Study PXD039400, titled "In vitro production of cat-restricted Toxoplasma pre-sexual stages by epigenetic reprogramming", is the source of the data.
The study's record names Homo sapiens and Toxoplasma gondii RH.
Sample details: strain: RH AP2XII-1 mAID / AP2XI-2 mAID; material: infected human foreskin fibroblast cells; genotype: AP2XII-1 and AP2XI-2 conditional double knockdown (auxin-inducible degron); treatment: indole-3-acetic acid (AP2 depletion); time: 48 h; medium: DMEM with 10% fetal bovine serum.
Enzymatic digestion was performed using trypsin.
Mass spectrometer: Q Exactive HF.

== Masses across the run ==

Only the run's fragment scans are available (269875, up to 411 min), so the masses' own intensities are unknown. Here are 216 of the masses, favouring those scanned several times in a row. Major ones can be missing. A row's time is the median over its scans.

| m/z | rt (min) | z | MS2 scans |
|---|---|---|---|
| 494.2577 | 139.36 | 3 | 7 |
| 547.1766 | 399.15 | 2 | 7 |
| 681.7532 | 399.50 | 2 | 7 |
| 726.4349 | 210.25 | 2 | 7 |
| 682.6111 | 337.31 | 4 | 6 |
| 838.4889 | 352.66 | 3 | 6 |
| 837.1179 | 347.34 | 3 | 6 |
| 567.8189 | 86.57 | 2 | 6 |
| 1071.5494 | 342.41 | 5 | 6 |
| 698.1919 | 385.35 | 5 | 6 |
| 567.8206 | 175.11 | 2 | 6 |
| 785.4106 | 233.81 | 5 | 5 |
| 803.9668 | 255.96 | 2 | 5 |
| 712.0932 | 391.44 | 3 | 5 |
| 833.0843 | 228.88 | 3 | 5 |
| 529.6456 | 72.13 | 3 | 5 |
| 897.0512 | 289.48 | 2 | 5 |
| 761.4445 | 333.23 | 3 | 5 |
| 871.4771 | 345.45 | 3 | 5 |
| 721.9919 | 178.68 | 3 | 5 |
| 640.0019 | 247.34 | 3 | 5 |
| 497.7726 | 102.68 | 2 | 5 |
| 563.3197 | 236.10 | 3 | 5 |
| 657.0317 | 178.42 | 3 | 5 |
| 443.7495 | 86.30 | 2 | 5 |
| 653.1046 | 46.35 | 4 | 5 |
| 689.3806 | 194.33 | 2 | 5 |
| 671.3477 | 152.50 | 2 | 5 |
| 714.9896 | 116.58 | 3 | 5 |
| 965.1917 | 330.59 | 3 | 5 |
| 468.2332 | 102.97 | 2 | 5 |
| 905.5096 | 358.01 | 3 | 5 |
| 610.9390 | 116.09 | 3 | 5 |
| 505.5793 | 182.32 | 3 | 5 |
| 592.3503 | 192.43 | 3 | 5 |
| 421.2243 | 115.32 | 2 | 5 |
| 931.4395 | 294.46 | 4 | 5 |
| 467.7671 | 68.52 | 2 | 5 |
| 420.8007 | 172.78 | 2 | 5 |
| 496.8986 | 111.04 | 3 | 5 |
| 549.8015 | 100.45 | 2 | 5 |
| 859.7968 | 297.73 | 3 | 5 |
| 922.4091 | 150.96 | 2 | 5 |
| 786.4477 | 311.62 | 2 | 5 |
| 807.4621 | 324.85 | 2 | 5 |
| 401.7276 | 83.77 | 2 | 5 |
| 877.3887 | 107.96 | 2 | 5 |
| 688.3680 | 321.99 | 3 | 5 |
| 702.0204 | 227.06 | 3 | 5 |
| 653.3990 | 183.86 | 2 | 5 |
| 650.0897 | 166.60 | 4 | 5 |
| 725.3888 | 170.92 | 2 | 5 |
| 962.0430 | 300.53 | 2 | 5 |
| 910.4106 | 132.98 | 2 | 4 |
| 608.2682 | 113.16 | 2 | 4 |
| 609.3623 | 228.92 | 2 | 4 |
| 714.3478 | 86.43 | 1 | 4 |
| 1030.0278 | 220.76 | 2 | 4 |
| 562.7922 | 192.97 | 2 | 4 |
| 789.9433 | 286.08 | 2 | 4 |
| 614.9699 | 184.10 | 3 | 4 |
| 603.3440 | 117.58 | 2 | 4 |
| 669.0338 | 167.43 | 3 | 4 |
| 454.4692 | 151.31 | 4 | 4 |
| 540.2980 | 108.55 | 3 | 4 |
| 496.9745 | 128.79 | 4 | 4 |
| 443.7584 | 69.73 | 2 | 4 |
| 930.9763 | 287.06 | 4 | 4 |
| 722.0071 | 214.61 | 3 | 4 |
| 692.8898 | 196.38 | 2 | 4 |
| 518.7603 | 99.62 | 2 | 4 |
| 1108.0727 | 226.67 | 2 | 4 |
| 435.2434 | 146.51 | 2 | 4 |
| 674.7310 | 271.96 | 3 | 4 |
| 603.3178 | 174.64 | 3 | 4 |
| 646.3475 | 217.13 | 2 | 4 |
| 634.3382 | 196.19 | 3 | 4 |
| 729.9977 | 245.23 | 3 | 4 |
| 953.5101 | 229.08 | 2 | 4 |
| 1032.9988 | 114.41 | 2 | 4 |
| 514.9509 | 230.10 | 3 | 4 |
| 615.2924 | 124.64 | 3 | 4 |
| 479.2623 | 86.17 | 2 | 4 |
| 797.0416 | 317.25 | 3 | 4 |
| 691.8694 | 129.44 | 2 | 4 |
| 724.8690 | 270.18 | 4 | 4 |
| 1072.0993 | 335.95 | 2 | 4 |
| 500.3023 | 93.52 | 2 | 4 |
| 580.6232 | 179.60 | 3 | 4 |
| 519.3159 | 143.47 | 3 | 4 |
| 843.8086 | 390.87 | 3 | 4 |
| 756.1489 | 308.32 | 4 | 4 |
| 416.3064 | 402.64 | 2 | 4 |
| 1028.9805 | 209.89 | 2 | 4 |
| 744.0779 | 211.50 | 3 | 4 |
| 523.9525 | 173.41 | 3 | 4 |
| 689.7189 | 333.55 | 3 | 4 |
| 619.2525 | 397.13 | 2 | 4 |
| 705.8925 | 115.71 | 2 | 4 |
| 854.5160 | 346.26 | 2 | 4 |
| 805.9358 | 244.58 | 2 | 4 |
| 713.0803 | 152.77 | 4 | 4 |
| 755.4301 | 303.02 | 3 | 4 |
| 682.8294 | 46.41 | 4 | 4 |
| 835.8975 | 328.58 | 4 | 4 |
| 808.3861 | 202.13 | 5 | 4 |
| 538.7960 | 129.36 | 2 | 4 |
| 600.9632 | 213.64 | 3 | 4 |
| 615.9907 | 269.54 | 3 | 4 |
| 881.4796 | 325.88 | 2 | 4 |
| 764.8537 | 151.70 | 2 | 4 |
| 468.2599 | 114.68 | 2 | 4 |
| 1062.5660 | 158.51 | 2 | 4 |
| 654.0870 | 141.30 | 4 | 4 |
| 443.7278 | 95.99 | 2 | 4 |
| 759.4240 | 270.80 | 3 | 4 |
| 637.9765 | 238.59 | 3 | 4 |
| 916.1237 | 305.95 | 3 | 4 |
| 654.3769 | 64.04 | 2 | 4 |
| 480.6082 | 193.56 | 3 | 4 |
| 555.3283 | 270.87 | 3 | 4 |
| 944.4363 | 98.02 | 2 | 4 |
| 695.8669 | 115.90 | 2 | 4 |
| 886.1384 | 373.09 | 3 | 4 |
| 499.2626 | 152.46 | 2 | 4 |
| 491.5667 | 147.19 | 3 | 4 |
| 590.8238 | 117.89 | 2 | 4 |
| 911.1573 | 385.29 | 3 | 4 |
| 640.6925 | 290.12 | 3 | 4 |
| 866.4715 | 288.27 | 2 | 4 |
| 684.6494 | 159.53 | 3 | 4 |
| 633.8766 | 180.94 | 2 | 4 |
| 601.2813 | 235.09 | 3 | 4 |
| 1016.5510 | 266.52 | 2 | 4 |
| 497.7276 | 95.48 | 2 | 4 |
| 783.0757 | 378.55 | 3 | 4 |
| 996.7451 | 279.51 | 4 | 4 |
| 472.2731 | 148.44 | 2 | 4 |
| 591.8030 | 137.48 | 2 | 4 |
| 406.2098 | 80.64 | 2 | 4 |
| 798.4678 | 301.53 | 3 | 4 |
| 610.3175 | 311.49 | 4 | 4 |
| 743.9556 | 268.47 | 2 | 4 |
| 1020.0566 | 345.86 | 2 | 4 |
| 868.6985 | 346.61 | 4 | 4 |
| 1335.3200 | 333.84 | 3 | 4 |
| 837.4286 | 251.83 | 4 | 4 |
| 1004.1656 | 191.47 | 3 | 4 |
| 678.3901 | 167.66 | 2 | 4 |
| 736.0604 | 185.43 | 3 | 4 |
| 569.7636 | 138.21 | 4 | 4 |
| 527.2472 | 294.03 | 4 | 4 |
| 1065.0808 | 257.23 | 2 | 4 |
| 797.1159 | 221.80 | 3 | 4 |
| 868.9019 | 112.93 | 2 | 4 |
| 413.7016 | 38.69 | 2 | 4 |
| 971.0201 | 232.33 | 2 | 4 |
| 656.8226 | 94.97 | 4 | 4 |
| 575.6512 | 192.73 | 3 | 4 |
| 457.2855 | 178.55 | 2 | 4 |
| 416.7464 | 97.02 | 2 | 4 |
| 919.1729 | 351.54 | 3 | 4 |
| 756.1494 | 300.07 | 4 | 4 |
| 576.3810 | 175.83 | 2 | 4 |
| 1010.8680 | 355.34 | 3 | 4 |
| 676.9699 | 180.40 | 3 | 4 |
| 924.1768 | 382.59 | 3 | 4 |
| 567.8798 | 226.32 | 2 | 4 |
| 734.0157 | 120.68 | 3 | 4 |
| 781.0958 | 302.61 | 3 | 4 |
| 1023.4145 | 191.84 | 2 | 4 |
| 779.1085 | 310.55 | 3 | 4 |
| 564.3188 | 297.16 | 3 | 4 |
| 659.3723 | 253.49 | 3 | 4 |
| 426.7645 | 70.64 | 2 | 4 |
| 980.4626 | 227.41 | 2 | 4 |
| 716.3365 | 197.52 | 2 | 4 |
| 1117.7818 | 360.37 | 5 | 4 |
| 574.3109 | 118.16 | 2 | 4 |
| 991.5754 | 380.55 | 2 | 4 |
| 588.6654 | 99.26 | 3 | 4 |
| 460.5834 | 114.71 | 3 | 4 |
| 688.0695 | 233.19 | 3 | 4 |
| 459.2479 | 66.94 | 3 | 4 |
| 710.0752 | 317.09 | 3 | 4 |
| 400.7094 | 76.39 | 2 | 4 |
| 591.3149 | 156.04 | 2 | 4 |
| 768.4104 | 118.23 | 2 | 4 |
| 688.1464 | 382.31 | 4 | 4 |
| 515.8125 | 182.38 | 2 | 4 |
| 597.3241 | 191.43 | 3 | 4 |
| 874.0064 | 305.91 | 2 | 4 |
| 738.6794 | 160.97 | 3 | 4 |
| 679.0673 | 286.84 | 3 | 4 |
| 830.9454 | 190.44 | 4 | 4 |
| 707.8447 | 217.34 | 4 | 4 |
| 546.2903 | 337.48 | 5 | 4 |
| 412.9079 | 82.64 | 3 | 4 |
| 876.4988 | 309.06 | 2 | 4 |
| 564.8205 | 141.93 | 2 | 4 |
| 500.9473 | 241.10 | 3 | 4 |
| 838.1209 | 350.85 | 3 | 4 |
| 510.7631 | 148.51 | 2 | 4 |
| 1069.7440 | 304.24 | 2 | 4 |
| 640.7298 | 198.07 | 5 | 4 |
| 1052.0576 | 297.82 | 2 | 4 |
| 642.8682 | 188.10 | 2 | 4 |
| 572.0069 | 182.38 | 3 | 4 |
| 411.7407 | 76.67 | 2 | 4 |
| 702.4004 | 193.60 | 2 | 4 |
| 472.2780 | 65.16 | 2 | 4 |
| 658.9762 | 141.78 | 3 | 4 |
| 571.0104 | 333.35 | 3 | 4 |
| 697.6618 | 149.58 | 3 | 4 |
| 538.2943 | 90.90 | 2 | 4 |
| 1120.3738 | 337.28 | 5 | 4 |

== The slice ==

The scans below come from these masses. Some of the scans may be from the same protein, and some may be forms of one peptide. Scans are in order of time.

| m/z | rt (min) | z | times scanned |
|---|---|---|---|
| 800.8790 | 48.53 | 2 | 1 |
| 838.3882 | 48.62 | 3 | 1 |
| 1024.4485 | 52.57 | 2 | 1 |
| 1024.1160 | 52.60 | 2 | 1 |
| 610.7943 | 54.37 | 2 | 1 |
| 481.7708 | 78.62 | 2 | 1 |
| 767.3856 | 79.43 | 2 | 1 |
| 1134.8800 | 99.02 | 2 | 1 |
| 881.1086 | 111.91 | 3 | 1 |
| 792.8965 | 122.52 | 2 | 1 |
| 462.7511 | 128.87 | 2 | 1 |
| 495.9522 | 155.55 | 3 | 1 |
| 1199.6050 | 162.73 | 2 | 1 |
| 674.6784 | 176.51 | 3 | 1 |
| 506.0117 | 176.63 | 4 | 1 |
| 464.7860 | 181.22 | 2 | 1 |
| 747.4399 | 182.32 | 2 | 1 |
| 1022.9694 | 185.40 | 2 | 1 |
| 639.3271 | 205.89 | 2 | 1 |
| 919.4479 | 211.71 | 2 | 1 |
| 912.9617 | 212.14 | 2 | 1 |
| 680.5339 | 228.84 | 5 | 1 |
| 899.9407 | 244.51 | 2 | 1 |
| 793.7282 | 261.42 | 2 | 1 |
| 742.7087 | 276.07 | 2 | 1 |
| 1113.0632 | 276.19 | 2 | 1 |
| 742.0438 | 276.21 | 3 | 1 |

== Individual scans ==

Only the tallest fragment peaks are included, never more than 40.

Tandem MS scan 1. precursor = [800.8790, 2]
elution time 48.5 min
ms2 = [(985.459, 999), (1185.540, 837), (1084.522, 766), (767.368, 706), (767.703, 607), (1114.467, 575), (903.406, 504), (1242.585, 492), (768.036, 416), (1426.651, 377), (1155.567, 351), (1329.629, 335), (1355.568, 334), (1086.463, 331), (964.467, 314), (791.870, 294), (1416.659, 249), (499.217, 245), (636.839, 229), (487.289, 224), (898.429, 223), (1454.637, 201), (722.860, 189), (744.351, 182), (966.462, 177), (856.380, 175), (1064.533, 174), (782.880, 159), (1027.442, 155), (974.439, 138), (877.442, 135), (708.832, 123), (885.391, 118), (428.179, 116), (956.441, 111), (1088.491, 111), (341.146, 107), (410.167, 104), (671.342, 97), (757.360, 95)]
Best hit: ELATPNAPQEGSEEK selected as M+1, 90%
Ions assigned:
903.406,y_8+
974.439,y_9+
1088.491,y_10+
1185.540,y_11+
885.391,y_8-H2O+
956.441,y_9-H2O+
791.870,prec-NH3++

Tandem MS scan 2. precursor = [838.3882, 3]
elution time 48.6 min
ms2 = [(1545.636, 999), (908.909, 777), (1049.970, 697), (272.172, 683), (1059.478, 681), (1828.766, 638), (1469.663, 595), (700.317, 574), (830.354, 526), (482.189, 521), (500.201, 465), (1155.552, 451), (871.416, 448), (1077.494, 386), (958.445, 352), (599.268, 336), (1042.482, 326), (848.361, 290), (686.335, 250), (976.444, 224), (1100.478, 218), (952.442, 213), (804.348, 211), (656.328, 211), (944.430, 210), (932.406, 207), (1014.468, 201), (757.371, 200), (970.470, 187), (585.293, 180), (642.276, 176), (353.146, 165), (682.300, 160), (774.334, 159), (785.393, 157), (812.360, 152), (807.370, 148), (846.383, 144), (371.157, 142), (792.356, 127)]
Best hit: ELATPNAPQEGSEEKGAASDGSDPR, 90%
Ions assigned:
272.172,y_2+
804.348,y_8+
932.406,y_10+
908.909,y_18++
944.430,y_19++
1049.970,y_21++
1100.478,y_22++
1042.482,y_11-H2O+
846.383,b_17-H2O++

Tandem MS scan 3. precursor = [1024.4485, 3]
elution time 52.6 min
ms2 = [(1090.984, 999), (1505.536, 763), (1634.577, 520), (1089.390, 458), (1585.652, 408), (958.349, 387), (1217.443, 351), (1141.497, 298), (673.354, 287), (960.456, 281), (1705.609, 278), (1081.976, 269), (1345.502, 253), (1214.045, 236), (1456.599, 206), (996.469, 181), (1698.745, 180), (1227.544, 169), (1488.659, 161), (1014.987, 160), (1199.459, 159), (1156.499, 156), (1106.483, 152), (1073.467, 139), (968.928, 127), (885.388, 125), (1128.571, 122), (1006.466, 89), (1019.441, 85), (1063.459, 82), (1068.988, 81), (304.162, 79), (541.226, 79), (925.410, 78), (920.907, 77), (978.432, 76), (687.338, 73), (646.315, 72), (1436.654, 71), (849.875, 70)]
Best hit: ETEQATETPQDAALEDNAC(+57.02)GHEPEATQK selected as M+1, 90%
Ions assigned:
673.354,y_6+
996.469,y_9+
1156.499,y_10+
1227.544,y_11+
1456.599,y_13+
1585.652,y_14+
1698.745,y_15+
849.875,y_15++
885.388,y_16++
920.907,y_17++
978.432,y_18++
1090.984,y_20++
1141.497,y_21++
1081.976,y_20-H2O++
541.226,b_5-H2O+

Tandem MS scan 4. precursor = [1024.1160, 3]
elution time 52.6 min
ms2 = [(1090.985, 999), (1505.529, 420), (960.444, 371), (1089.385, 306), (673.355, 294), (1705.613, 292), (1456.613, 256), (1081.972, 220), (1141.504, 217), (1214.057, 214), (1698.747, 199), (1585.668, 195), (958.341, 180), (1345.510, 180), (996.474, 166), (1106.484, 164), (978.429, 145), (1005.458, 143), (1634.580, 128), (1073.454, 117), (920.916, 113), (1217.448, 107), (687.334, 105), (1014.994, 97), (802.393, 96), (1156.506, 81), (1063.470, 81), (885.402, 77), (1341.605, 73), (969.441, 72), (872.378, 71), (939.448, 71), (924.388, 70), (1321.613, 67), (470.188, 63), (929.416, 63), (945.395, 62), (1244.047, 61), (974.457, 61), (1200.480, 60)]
Best hit: ETEQATETPQDAALEDNAC(+57.02)GHEPEATQK, 99%
Ions assigned:
673.355,y_6+
802.393,y_7+
939.448,y_8+
996.474,y_9+
1156.506,y_10+
1341.605,y_12+
1456.613,y_13+
1585.668,y_14+
1698.747,y_15+
885.402,y_16++
920.916,y_17++
978.429,y_18++
1090.985,y_20++
1141.504,y_21++
1081.972,y_20-H2O++
470.188,b_4-H2O+
872.378,b_8-H2O+

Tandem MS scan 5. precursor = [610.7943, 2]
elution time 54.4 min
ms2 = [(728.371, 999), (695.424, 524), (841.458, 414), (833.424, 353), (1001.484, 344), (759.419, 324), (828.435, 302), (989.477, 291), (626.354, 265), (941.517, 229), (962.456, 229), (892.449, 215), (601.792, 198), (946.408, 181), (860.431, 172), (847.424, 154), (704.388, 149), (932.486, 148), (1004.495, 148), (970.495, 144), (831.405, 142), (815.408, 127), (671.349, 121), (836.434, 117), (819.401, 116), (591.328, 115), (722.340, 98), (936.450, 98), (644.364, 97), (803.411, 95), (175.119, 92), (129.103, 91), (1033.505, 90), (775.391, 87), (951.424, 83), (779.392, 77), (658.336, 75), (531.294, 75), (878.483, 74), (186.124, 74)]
Best hit: QC(+57.02)VEEVESLK, 90%
Ions assigned:
704.388,y_6+
833.424,y_7+
932.486,y_8+
129.103,y_1-H2O+
815.408,y_7-H2O+
601.792,prec-H2O++

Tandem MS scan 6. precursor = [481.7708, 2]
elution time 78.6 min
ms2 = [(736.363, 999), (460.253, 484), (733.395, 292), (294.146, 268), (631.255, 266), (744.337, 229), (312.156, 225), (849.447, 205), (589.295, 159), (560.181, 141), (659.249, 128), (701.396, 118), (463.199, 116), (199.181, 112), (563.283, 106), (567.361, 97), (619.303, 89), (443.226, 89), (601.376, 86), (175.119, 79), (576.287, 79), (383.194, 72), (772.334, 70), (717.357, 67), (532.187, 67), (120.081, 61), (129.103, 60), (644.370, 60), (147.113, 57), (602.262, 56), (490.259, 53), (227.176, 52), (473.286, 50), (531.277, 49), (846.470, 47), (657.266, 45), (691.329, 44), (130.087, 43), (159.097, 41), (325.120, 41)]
Best hit: LLFEPSTR, 99%
Ions assigned:
175.119,y_1+
460.253,y_4+
589.295,y_5+
736.363,y_6+
849.447,y_7+
227.176,b_2+
443.226,y_4-NH3+
199.181,a_2+
120.081,imm(F)

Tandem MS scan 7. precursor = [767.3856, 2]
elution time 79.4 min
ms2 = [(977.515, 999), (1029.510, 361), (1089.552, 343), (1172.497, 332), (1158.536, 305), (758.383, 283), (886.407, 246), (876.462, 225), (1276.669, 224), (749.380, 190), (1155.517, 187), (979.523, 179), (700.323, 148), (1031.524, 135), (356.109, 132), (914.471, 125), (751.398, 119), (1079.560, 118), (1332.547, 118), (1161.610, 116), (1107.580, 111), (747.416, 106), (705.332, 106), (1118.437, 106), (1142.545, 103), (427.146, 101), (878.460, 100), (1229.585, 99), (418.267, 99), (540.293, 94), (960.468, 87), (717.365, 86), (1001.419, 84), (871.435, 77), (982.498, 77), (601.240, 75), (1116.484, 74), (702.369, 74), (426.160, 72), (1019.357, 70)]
Best hit: QEDAITEESIGLTK, 90%
Ions assigned:
418.267,y_4+
747.416,y_7+
876.462,y_8+
977.515,y_9+
1276.669,y_12+
1116.484,b_10+
356.109,b_3-NH3+
426.160,b_4-H2O+
427.146,b_4-NH3+
1155.517,b_11-H2O+
758.383,prec-H2O++

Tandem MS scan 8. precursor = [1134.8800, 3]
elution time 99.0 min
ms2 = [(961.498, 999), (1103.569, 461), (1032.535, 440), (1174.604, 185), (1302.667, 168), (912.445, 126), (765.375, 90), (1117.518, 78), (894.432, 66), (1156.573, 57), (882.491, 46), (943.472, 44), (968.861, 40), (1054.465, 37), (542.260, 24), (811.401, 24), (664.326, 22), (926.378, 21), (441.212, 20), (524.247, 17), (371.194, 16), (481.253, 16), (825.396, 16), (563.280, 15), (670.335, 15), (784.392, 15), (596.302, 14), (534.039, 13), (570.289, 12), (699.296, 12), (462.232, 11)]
Best hit: LEQPQSQTPFPVETGDNTEQAAAPVTTTTEGR selected as M+2, 80% / LEQPQSQTPFPVETGDN(+0.98)TEQAAAPVTTTTEGR selected as M+1, 10%
The 1 Da shift has two readings: isotope or deamidation.
Ions assigned for the first candidate:
462.232,y_4+
563.280,y_5+
664.326,y_6+
765.375,y_7+
961.498,y_9+
481.253,y_9++
1032.535,y_10+
1103.569,y_11+
1174.604,y_12+
1302.667,y_13+
371.194,b_3+
596.302,b_5+
811.401,b_7+
912.445,b_8+
1156.573,b_10+
894.432,b_8-H2O+
441.212,internal QPQS
542.260,internal PQSQT
570.289,internal PFPVE

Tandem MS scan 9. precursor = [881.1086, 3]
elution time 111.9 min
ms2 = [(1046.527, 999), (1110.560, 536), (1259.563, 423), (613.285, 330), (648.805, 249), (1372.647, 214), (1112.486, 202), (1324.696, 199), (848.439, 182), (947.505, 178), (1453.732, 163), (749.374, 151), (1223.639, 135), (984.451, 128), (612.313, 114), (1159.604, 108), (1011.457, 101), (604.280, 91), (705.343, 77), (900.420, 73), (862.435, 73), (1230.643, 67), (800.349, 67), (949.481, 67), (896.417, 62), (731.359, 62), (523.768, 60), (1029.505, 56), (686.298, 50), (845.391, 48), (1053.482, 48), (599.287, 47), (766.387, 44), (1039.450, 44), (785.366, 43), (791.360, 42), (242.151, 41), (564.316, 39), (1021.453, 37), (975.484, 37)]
Best hit: LQNAEGVAYNQETIYVVHHGAGATV, 90%
Ions assigned:
612.313,y_7+
749.374,y_8+
848.439,y_9+
947.505,y_10+
1110.560,y_11+
1223.639,y_12+
1324.696,y_13+
1453.732,y_14+
242.151,b_2+
613.285,b_6+
731.359,y_8-H2O+
766.387,b_8-NH3+

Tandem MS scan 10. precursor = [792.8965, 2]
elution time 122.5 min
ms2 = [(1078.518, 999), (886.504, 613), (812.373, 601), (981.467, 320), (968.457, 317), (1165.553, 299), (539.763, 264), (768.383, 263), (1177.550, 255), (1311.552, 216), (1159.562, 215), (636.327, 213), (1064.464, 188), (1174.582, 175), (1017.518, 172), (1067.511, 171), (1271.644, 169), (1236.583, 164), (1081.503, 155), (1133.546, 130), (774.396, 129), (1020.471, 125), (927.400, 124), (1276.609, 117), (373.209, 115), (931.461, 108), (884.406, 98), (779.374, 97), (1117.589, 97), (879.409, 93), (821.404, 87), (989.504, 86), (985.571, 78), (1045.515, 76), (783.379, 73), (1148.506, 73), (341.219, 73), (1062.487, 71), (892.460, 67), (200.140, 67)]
Best hit: LSFASPPFSEASSTR selected as M+1, 85%
Ions assigned:
884.406,y_8+
981.467,y_9+
1078.518,y_10+
539.763,y_10++
1165.553,y_11+
1236.583,y_12+
1148.506,y_11-NH3+
1045.515,b_10-H2O+
783.379,prec-H2O++

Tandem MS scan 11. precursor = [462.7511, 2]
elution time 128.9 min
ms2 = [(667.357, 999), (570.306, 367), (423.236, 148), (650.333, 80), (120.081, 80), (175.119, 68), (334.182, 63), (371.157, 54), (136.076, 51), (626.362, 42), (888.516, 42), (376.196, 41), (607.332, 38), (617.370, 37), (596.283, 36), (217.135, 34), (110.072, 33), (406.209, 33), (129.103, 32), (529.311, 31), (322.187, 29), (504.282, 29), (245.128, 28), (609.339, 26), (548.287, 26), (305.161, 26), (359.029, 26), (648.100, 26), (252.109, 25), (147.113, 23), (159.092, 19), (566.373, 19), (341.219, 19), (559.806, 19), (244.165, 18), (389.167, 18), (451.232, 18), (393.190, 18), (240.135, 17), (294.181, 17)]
Best hit: GSLPFTFR, 99%
Ions assigned:
175.119,y_1+
322.187,y_2+
423.236,y_3+
570.306,y_4+
667.357,y_5+
334.182,y_5++
305.161,y_2-NH3+
406.209,y_3-NH3+
650.333,y_5-NH3+
240.135,b_3-H2O+
217.135,internal PF-CO
245.128,internal PF
120.081,imm(F)

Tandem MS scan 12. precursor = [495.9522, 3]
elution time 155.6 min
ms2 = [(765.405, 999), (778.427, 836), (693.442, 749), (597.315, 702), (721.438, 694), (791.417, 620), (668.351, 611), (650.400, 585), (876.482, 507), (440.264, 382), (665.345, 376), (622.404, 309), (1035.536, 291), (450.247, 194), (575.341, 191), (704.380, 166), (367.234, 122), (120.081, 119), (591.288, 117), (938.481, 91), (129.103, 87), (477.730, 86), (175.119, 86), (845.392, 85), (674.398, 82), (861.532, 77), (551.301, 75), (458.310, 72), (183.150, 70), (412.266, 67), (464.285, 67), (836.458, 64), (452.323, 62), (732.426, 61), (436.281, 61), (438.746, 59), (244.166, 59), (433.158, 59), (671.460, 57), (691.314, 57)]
Best hit: RPSVPLAPAFGAFR, 99%
Ions assigned:
175.119,y_1+
450.247,y_4+
597.315,y_5+
668.351,y_6+
765.405,y_7+
440.264,b_4+
650.400,b_6+
721.438,b_7+
412.266,a_4+
622.404,a_6+
693.442,a_7+
120.081,imm(F)
Looks chimeric with: LKLPPFSEDTVLK (3+, m/z 496.29): b_4+ 452.323, y_5+ 575.341, y_6+ 704.380, y_7+ 791.417, y_8+ 938.481, y_9+ 1035.536

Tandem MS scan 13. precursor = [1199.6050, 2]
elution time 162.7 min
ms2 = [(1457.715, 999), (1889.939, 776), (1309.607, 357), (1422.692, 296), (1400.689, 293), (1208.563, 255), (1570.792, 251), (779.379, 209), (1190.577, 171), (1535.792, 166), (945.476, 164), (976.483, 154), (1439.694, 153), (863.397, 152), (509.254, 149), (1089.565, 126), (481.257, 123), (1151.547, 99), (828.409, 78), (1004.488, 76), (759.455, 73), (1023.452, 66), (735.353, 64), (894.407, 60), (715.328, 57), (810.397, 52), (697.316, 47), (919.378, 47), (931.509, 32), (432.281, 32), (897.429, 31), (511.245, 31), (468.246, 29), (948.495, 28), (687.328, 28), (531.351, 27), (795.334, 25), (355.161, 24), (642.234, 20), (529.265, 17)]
Best hit: EAVQTDALIGPEENGDLDVATLK, 90%
Ions assigned:
432.281,y_4+
531.351,y_5+
759.455,y_7+
931.509,y_9+
1400.689,y_13+
1457.715,y_14+
1570.792,y_15+
529.265,b_5+
715.328,b_7+
828.409,b_8+
1439.694,y_14-H2O+
511.245,b_5-H2O+
697.316,b_7-H2O+
810.397,b_8-H2O+
687.328,a_7+
642.234,internal PEENGD

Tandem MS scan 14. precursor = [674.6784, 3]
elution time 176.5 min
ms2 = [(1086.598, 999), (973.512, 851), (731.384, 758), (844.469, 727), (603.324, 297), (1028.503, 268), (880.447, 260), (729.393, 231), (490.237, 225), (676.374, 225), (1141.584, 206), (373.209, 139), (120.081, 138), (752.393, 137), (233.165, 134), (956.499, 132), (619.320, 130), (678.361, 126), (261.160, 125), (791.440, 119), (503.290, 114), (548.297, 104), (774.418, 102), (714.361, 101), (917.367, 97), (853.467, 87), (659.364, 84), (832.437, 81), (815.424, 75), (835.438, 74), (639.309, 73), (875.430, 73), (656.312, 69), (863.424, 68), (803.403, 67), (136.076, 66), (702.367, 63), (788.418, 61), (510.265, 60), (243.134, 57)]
Best hit: FNPALHEALFELEHPEK selected as M+1, 85%
Ions assigned:
373.209,y_3+
510.265,y_4+
639.309,y_5+
752.393,y_6+
1028.503,y_8+
1141.584,y_9+
863.424,y_7-H2O+
120.081,imm(F)

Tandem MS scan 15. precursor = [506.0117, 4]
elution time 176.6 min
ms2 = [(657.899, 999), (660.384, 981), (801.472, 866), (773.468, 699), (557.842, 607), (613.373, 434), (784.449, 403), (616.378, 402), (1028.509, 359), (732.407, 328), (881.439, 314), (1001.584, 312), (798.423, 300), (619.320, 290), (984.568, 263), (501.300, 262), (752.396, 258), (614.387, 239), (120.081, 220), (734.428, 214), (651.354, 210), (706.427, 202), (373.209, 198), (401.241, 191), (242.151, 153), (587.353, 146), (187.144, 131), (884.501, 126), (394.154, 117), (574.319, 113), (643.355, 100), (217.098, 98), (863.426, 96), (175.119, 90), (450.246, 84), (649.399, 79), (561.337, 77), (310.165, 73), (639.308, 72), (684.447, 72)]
Best hit: FNPALHEALFELEHPEK, 90%
Ions assigned:
373.209,y_3+
639.308,y_5+
752.396,y_6+
881.439,y_7+
1028.509,y_8+
863.426,y_7-H2O+
120.081,imm(F)

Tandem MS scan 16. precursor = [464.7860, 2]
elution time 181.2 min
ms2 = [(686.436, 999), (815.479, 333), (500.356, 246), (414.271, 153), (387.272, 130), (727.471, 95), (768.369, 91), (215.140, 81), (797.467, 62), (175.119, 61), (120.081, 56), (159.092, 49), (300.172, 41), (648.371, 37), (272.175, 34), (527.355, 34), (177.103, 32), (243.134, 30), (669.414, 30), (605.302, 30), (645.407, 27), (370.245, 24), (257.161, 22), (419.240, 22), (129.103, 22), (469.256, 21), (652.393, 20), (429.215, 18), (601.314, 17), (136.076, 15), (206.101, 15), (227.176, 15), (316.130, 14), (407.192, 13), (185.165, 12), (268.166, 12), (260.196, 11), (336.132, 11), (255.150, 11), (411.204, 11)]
Best hit: LEWLLVR, 99%
Ions assigned:
175.119,y_1+
387.272,y_3+
500.356,y_4+
686.436,y_5+
815.479,y_6+
243.134,b_2+
429.215,b_3+
257.161,y_2-NH3+
370.245,y_3-NH3+
669.414,y_5-NH3+
797.467,y_6-H2O+
411.204,b_3-H2O+
215.140,a_2+
227.176,internal LL
272.175,internal WL-CO
300.172,internal WL
316.130,internal EW
159.092,imm(W)

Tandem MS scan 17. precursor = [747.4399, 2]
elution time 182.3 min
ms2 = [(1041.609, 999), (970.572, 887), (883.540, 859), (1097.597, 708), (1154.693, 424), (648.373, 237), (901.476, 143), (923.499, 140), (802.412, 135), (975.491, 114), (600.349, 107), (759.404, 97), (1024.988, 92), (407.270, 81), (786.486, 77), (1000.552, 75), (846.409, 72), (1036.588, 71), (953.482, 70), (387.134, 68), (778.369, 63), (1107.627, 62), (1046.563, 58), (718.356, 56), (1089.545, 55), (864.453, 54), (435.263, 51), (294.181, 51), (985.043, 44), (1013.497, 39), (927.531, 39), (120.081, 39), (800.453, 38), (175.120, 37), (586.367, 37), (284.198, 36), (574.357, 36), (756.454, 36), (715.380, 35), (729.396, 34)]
Best hit: EPLLASPSLVAQLR, 99%
Ions assigned:
175.120,y_1+
586.367,y_5+
786.486,y_7+
883.540,y_8+
970.572,y_9+
1041.609,y_10+
1154.693,y_11+
435.263,b_4-H2O+
284.198,internal LVA
Looks chimeric with: C(+57.02)PEALFQPSFLGK (2+, m/z 747.38): b_3+ 387.134, y_6+ 648.373, y_8+ 923.499, y_9+ 1036.588, y_10+ 1107.627

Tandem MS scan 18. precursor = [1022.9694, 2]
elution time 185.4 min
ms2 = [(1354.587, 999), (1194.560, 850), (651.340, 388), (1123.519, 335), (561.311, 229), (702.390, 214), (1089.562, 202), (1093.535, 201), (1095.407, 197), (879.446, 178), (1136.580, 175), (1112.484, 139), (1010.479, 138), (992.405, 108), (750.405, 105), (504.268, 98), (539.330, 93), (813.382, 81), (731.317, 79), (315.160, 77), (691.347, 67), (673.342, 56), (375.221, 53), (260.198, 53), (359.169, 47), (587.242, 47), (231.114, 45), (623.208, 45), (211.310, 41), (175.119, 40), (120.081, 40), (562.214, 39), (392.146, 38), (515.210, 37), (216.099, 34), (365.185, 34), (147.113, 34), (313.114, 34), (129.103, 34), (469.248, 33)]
Best hit: FTQSNLC(+57.02)ADEEVFEDLK, 99%
Ions assigned:
147.113,y_1+
260.198,y_2+
375.221,y_3+
504.268,y_4+
651.340,y_5+
750.405,y_6+
879.446,y_7+
1123.519,y_9+
1194.560,y_10+
1354.587,y_11+
691.347,b_6+
129.103,y_1-H2O+
231.114,b_2-H2O+
359.169,b_3-H2O+
216.099,internal QS
392.146,internal FED
120.081,imm(F)

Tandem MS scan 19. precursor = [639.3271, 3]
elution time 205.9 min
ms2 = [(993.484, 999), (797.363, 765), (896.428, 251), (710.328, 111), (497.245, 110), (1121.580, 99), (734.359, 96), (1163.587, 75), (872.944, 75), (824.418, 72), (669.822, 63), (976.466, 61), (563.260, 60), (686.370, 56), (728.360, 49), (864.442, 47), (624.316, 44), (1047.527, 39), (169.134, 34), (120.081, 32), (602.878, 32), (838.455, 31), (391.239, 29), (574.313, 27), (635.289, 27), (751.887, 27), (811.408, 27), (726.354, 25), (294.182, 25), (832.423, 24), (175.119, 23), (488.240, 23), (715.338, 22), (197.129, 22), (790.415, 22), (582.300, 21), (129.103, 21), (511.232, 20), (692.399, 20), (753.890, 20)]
Best hit: GNPFEHLKEEEQALFK, 90%
Ions assigned:
294.182,y_2+
864.442,y_7+
993.484,y_8+
497.245,y_8++
1121.580,y_9+
686.370,y_11++
824.418,y_13++
872.944,y_14++
582.300,y_14+++
129.103,y_1-H2O+
976.466,y_8-NH3+
488.240,y_8-H2O++
624.316,internal PFEHL
120.081,imm(F)

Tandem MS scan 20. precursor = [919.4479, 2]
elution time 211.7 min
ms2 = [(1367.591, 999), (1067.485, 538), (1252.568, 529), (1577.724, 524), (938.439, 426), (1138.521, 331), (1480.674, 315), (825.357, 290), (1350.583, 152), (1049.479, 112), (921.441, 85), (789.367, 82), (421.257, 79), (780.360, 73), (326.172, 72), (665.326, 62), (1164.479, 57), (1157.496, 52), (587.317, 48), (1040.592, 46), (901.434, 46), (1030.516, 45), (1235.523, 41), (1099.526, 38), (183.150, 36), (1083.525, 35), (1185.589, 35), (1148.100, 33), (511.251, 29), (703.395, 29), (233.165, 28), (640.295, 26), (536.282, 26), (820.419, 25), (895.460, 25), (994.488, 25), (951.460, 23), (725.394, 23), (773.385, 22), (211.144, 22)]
Best hit: FLPLDNAELC(+57.02)EDFVR, 99%
Ions assigned:
421.257,y_3+
536.282,y_4+
665.326,y_5+
825.357,y_6+
938.439,y_7+
1067.485,y_8+
1138.521,y_9+
1252.568,y_10+
1367.591,y_11+
1480.674,y_12+
1577.724,y_13+
789.367,y_13++
1049.479,y_8-H2O+
780.360,y_13-H2O++
233.165,a_2+
183.150,internal LP-CO
211.144,internal LP
326.172,internal PLD
511.251,internal PLDNA
640.295,internal PLDNAE

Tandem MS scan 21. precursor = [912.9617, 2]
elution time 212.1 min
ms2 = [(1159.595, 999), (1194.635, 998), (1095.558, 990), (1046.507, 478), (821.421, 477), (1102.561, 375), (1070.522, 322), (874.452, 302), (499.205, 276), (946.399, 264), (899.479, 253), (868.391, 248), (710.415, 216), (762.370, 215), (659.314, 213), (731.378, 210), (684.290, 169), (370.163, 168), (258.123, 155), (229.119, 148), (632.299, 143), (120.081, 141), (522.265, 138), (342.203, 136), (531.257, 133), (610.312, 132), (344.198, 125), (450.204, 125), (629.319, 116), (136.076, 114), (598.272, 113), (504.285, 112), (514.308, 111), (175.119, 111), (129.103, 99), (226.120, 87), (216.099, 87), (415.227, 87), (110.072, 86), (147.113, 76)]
Best hit: unassigned

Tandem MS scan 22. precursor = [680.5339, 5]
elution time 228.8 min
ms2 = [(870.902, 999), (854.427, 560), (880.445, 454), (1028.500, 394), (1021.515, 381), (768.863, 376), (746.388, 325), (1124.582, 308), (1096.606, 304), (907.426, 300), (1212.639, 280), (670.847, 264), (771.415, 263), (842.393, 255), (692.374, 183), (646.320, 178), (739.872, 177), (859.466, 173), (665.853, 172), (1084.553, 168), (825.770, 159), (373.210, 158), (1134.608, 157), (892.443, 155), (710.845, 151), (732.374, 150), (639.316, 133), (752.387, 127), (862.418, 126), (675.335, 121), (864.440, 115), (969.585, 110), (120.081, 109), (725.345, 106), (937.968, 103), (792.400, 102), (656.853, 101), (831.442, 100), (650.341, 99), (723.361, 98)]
Compared with scan 15, the neutral mass is about 1377.62 Da heavier. The peaks in common include scan 15's y_3+, y_5+, y_6+ and y_8+.
Best hit: FGVEQYNPEGEKFNPALHEALFELEHPEK, 90%
Ions assigned:
373.210,y_3+
639.316,y_5+
752.387,y_6+
1028.500,y_8+
1212.639,y_10+
739.872,y_12++
880.445,y_15++
854.427,y_22+++
892.443,y_23+++
1124.582,y_9-NH3+
120.081,imm(F)

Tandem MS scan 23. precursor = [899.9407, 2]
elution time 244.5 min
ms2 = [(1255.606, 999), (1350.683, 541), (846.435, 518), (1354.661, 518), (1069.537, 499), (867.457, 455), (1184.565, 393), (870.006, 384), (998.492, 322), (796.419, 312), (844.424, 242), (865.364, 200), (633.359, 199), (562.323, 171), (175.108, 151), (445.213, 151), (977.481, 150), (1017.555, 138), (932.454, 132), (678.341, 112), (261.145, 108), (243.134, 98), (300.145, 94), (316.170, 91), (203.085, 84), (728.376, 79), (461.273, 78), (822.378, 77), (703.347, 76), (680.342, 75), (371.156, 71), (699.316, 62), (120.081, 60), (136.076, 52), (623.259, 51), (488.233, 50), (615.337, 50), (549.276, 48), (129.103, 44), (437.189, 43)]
Best hit: AMLEVADAMAYATNSLK, 99%
Ions assigned:
461.273,y_4+
562.323,y_5+
633.359,y_6+
796.419,y_7+
867.457,y_8+
998.492,y_9+
1069.537,y_10+
1184.565,y_11+
1255.606,y_12+
1354.661,y_13+
203.085,b_2+
316.170,b_3+
445.213,b_4+
129.103,y_1-H2O+
243.134,internal LE
437.189,internal AMAY
136.076,imm(Y)

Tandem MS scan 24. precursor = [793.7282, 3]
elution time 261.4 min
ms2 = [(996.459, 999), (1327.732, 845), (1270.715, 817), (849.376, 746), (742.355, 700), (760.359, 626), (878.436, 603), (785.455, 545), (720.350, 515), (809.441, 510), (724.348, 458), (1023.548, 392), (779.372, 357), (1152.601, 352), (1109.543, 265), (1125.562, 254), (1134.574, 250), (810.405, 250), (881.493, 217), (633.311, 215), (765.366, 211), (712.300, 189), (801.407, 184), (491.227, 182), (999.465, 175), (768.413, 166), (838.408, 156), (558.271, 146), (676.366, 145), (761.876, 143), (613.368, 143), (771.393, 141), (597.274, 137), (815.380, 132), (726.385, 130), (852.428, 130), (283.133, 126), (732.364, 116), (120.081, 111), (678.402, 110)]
Best hit: YHGSLTTPPC(+57.02)LEDVTWYVLK, 90%
Ions assigned:
809.441,y_6+
1023.548,y_8+
1152.601,y_9+
761.876,y_12++
810.405,y_13++
558.271,b_5+
760.359,b_7+
1134.574,y_9-H2O+
801.407,y_13-H2O++
852.428,y_14-NH3++
742.355,b_7-H2O+
732.364,a_7+

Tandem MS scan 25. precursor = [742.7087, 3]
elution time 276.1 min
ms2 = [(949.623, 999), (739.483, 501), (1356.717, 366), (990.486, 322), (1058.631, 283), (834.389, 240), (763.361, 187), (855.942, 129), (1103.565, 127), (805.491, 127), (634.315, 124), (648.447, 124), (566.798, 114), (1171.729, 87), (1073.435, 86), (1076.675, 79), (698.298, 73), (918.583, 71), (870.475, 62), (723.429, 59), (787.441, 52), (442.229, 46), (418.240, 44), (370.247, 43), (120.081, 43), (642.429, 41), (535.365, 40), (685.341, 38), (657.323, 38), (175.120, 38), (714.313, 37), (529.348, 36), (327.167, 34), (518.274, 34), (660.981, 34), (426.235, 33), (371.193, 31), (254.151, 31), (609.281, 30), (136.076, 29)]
Best hit: SC(+57.02)QPQDLDEMAPLPLLQLR selected as M+2, 80%
Ions assigned:
175.120,y_1+
529.348,y_4+
642.429,y_5+
739.483,y_6+
370.247,y_6++
949.623,y_8+
1073.435,b_9+
698.298,internal PQDLDE

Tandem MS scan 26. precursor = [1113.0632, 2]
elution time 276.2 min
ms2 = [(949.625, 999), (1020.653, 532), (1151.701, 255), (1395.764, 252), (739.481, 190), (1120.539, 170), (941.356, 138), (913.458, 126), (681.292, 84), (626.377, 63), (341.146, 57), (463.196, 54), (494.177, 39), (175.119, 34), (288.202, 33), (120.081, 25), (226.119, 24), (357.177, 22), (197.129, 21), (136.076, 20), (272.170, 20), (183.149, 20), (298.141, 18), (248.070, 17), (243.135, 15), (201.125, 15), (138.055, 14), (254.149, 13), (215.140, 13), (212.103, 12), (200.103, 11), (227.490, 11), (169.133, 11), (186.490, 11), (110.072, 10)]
Best hit: SC(+57.02)QPQDLDEMAPLPLLQLR selected as M+1, 90%
Ions assigned:
175.119,y_1+
288.202,y_2+
739.481,y_6+
949.625,y_8+
1020.653,y_9+
1151.701,y_10+
1395.764,y_12+
248.070,b_2+
226.119,internal QP
341.146,internal PQD
357.177,internal QDL

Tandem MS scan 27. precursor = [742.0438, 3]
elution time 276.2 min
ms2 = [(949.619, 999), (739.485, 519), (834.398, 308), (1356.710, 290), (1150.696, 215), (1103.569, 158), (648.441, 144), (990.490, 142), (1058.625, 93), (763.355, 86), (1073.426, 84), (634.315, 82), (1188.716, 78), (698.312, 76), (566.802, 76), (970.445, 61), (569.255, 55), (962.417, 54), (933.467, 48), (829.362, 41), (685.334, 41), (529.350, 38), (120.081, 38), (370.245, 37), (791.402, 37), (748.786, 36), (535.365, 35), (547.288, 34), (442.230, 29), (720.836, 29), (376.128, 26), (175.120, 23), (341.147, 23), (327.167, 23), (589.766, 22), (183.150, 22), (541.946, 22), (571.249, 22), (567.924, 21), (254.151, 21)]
Best hit: SC(+57.02)QPQDLDEMAPLPLLQLR, 90%
Ions assigned:
175.120,y_1+
529.350,y_4+
739.485,y_6+
370.245,y_6++
949.619,y_8+
376.128,b_3+
829.362,b_7+
1073.426,b_9+
341.147,internal PQD
569.255,internal PQDLD

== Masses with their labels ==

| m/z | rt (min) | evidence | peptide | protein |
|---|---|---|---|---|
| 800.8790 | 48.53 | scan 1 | ELATPNAPQEGSEEK selected as M+1 | Uncharacterized protein (B9QJB6) |
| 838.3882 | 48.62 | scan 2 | ELATPNAPQEGSEEKGAASDGSDPR | Uncharacterized protein (B9QJB6) |
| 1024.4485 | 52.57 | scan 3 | ETEQATETPQDAALEDNAC(+57.02)GHEPEATQK selected as M+1 | Uncharacterized protein (B9QJB6) |
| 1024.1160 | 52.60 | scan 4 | ETEQATETPQDAALEDNAC(+57.02)GHEPEATQK | Uncharacterized protein (B9QJB6) |
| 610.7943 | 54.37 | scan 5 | QC(+57.02)VEEVESLK | Co-chaperone GrpE protein (B9QES2) |
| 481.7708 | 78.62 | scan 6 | LLFEPSTR | carbonic anhydrase (B9QB84) |
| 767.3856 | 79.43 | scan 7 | QEDAITEESIGLTK | Pre-mRNA-splicing factor SLU7 (B6KAF0) |
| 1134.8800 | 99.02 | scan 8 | LEQPQSQTPFPVETGDNTEQAAAPVTTTTEGR selected as M+2 (uncertain) | Uncharacterized protein (B9QJB6) |
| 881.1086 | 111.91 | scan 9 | LQNAEGVAYNQETIYVVHHGAGATV | carbonic anhydrase (B9QB84) |
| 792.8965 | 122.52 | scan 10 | LSFASPPFSEASSTR selected as M+1 | - |
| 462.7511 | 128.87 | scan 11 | GSLPFTFR | carbonic anhydrase (B9QB84) |
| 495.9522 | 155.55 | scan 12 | RPSVPLAPAFGAFR | carbonic anhydrase (B9QB84) |
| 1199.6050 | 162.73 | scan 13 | EAVQTDALIGPEENGDLDVATLK | Co-chaperone GrpE protein (B9QES2) |
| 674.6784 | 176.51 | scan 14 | FNPALHEALFELEHPEK selected as M+1 | Co-chaperone GrpE protein (B9QES2) |
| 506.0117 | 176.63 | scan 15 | FNPALHEALFELEHPEK | Co-chaperone GrpE protein (B9QES2) |
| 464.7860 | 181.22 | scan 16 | LEWLLVR | Uncharacterized protein (B9QJB6) |
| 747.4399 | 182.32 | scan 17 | EPLLASPSLVAQLR | carbonic anhydrase (B9QB84) |
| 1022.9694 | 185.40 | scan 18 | FTQSNLC(+57.02)ADEEVFEDLK | Pre-mRNA-splicing factor SLU7 (B6KAF0) |
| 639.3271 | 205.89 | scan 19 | GNPFEHLKEEEQALFK | Pre-mRNA-splicing factor SLU7 (B6KAF0) |
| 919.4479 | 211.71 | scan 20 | FLPLDNAELC(+57.02)EDFVR | Uncharacterized protein (B9QJB6) |
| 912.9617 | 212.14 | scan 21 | no label | - |
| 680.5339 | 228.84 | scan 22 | FGVEQYNPEGEKFNPALHEALFELEHPEK | Co-chaperone GrpE protein (B9QES2) |
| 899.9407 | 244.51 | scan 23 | AMLEVADAMAYATNSLK | Co-chaperone GrpE protein (B9QES2) |
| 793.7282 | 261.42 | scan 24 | YHGSLTTPPC(+57.02)LEDVTWYVLK | carbonic anhydrase (B9QB84) |
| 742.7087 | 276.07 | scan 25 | SC(+57.02)QPQDLDEMAPLPLLQLR selected as M+2 (uncertain) | Uncharacterized protein (B9QJB6), if the peptide is right |
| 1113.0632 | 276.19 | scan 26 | SC(+57.02)QPQDLDEMAPLPLLQLR selected as M+1 | Uncharacterized protein (B9QJB6) |
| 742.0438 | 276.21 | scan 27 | SC(+57.02)QPQDLDEMAPLPLLQLR | Uncharacterized protein (B9QJB6) |

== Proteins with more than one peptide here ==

- Scans 1, 2, 3, 4, 8, 16, 20, 26 and 27: 7 peptides of Uncharacterized protein (BN1205_102660, B9QJB6, Toxoplasma gondii). These scans cover residues 237-243, 324-348, 471-485 and 671-749 of its 884 residues. Scan 25 may belong here too.
- Scans 5, 13, 14, 15, 22 and 23: 5 peptides of Co-chaperone GrpE protein (BN1205_081120, B9QES2, Toxoplasma gondii). These scans cover residues 170-179, 221-260 and 284-312 of its 347 residues.
- Scans 6, 9, 11, 12, 17 and 24: 6 peptides of carbonic anhydrase (BN1205_074410, B9QB84, Toxoplasma gondii). These scans cover residues 455-462, 578-599, 778-811 and 828-852 of its 852 residues.
- Scans 7, 18 and 19: 3 peptides of Pre-mRNA-splicing factor SLU7 (BN1205_094910, B6KAF0, Toxoplasma gondii). These scans cover residues 124-140, 332-347 and 497-510 of its 544 residues.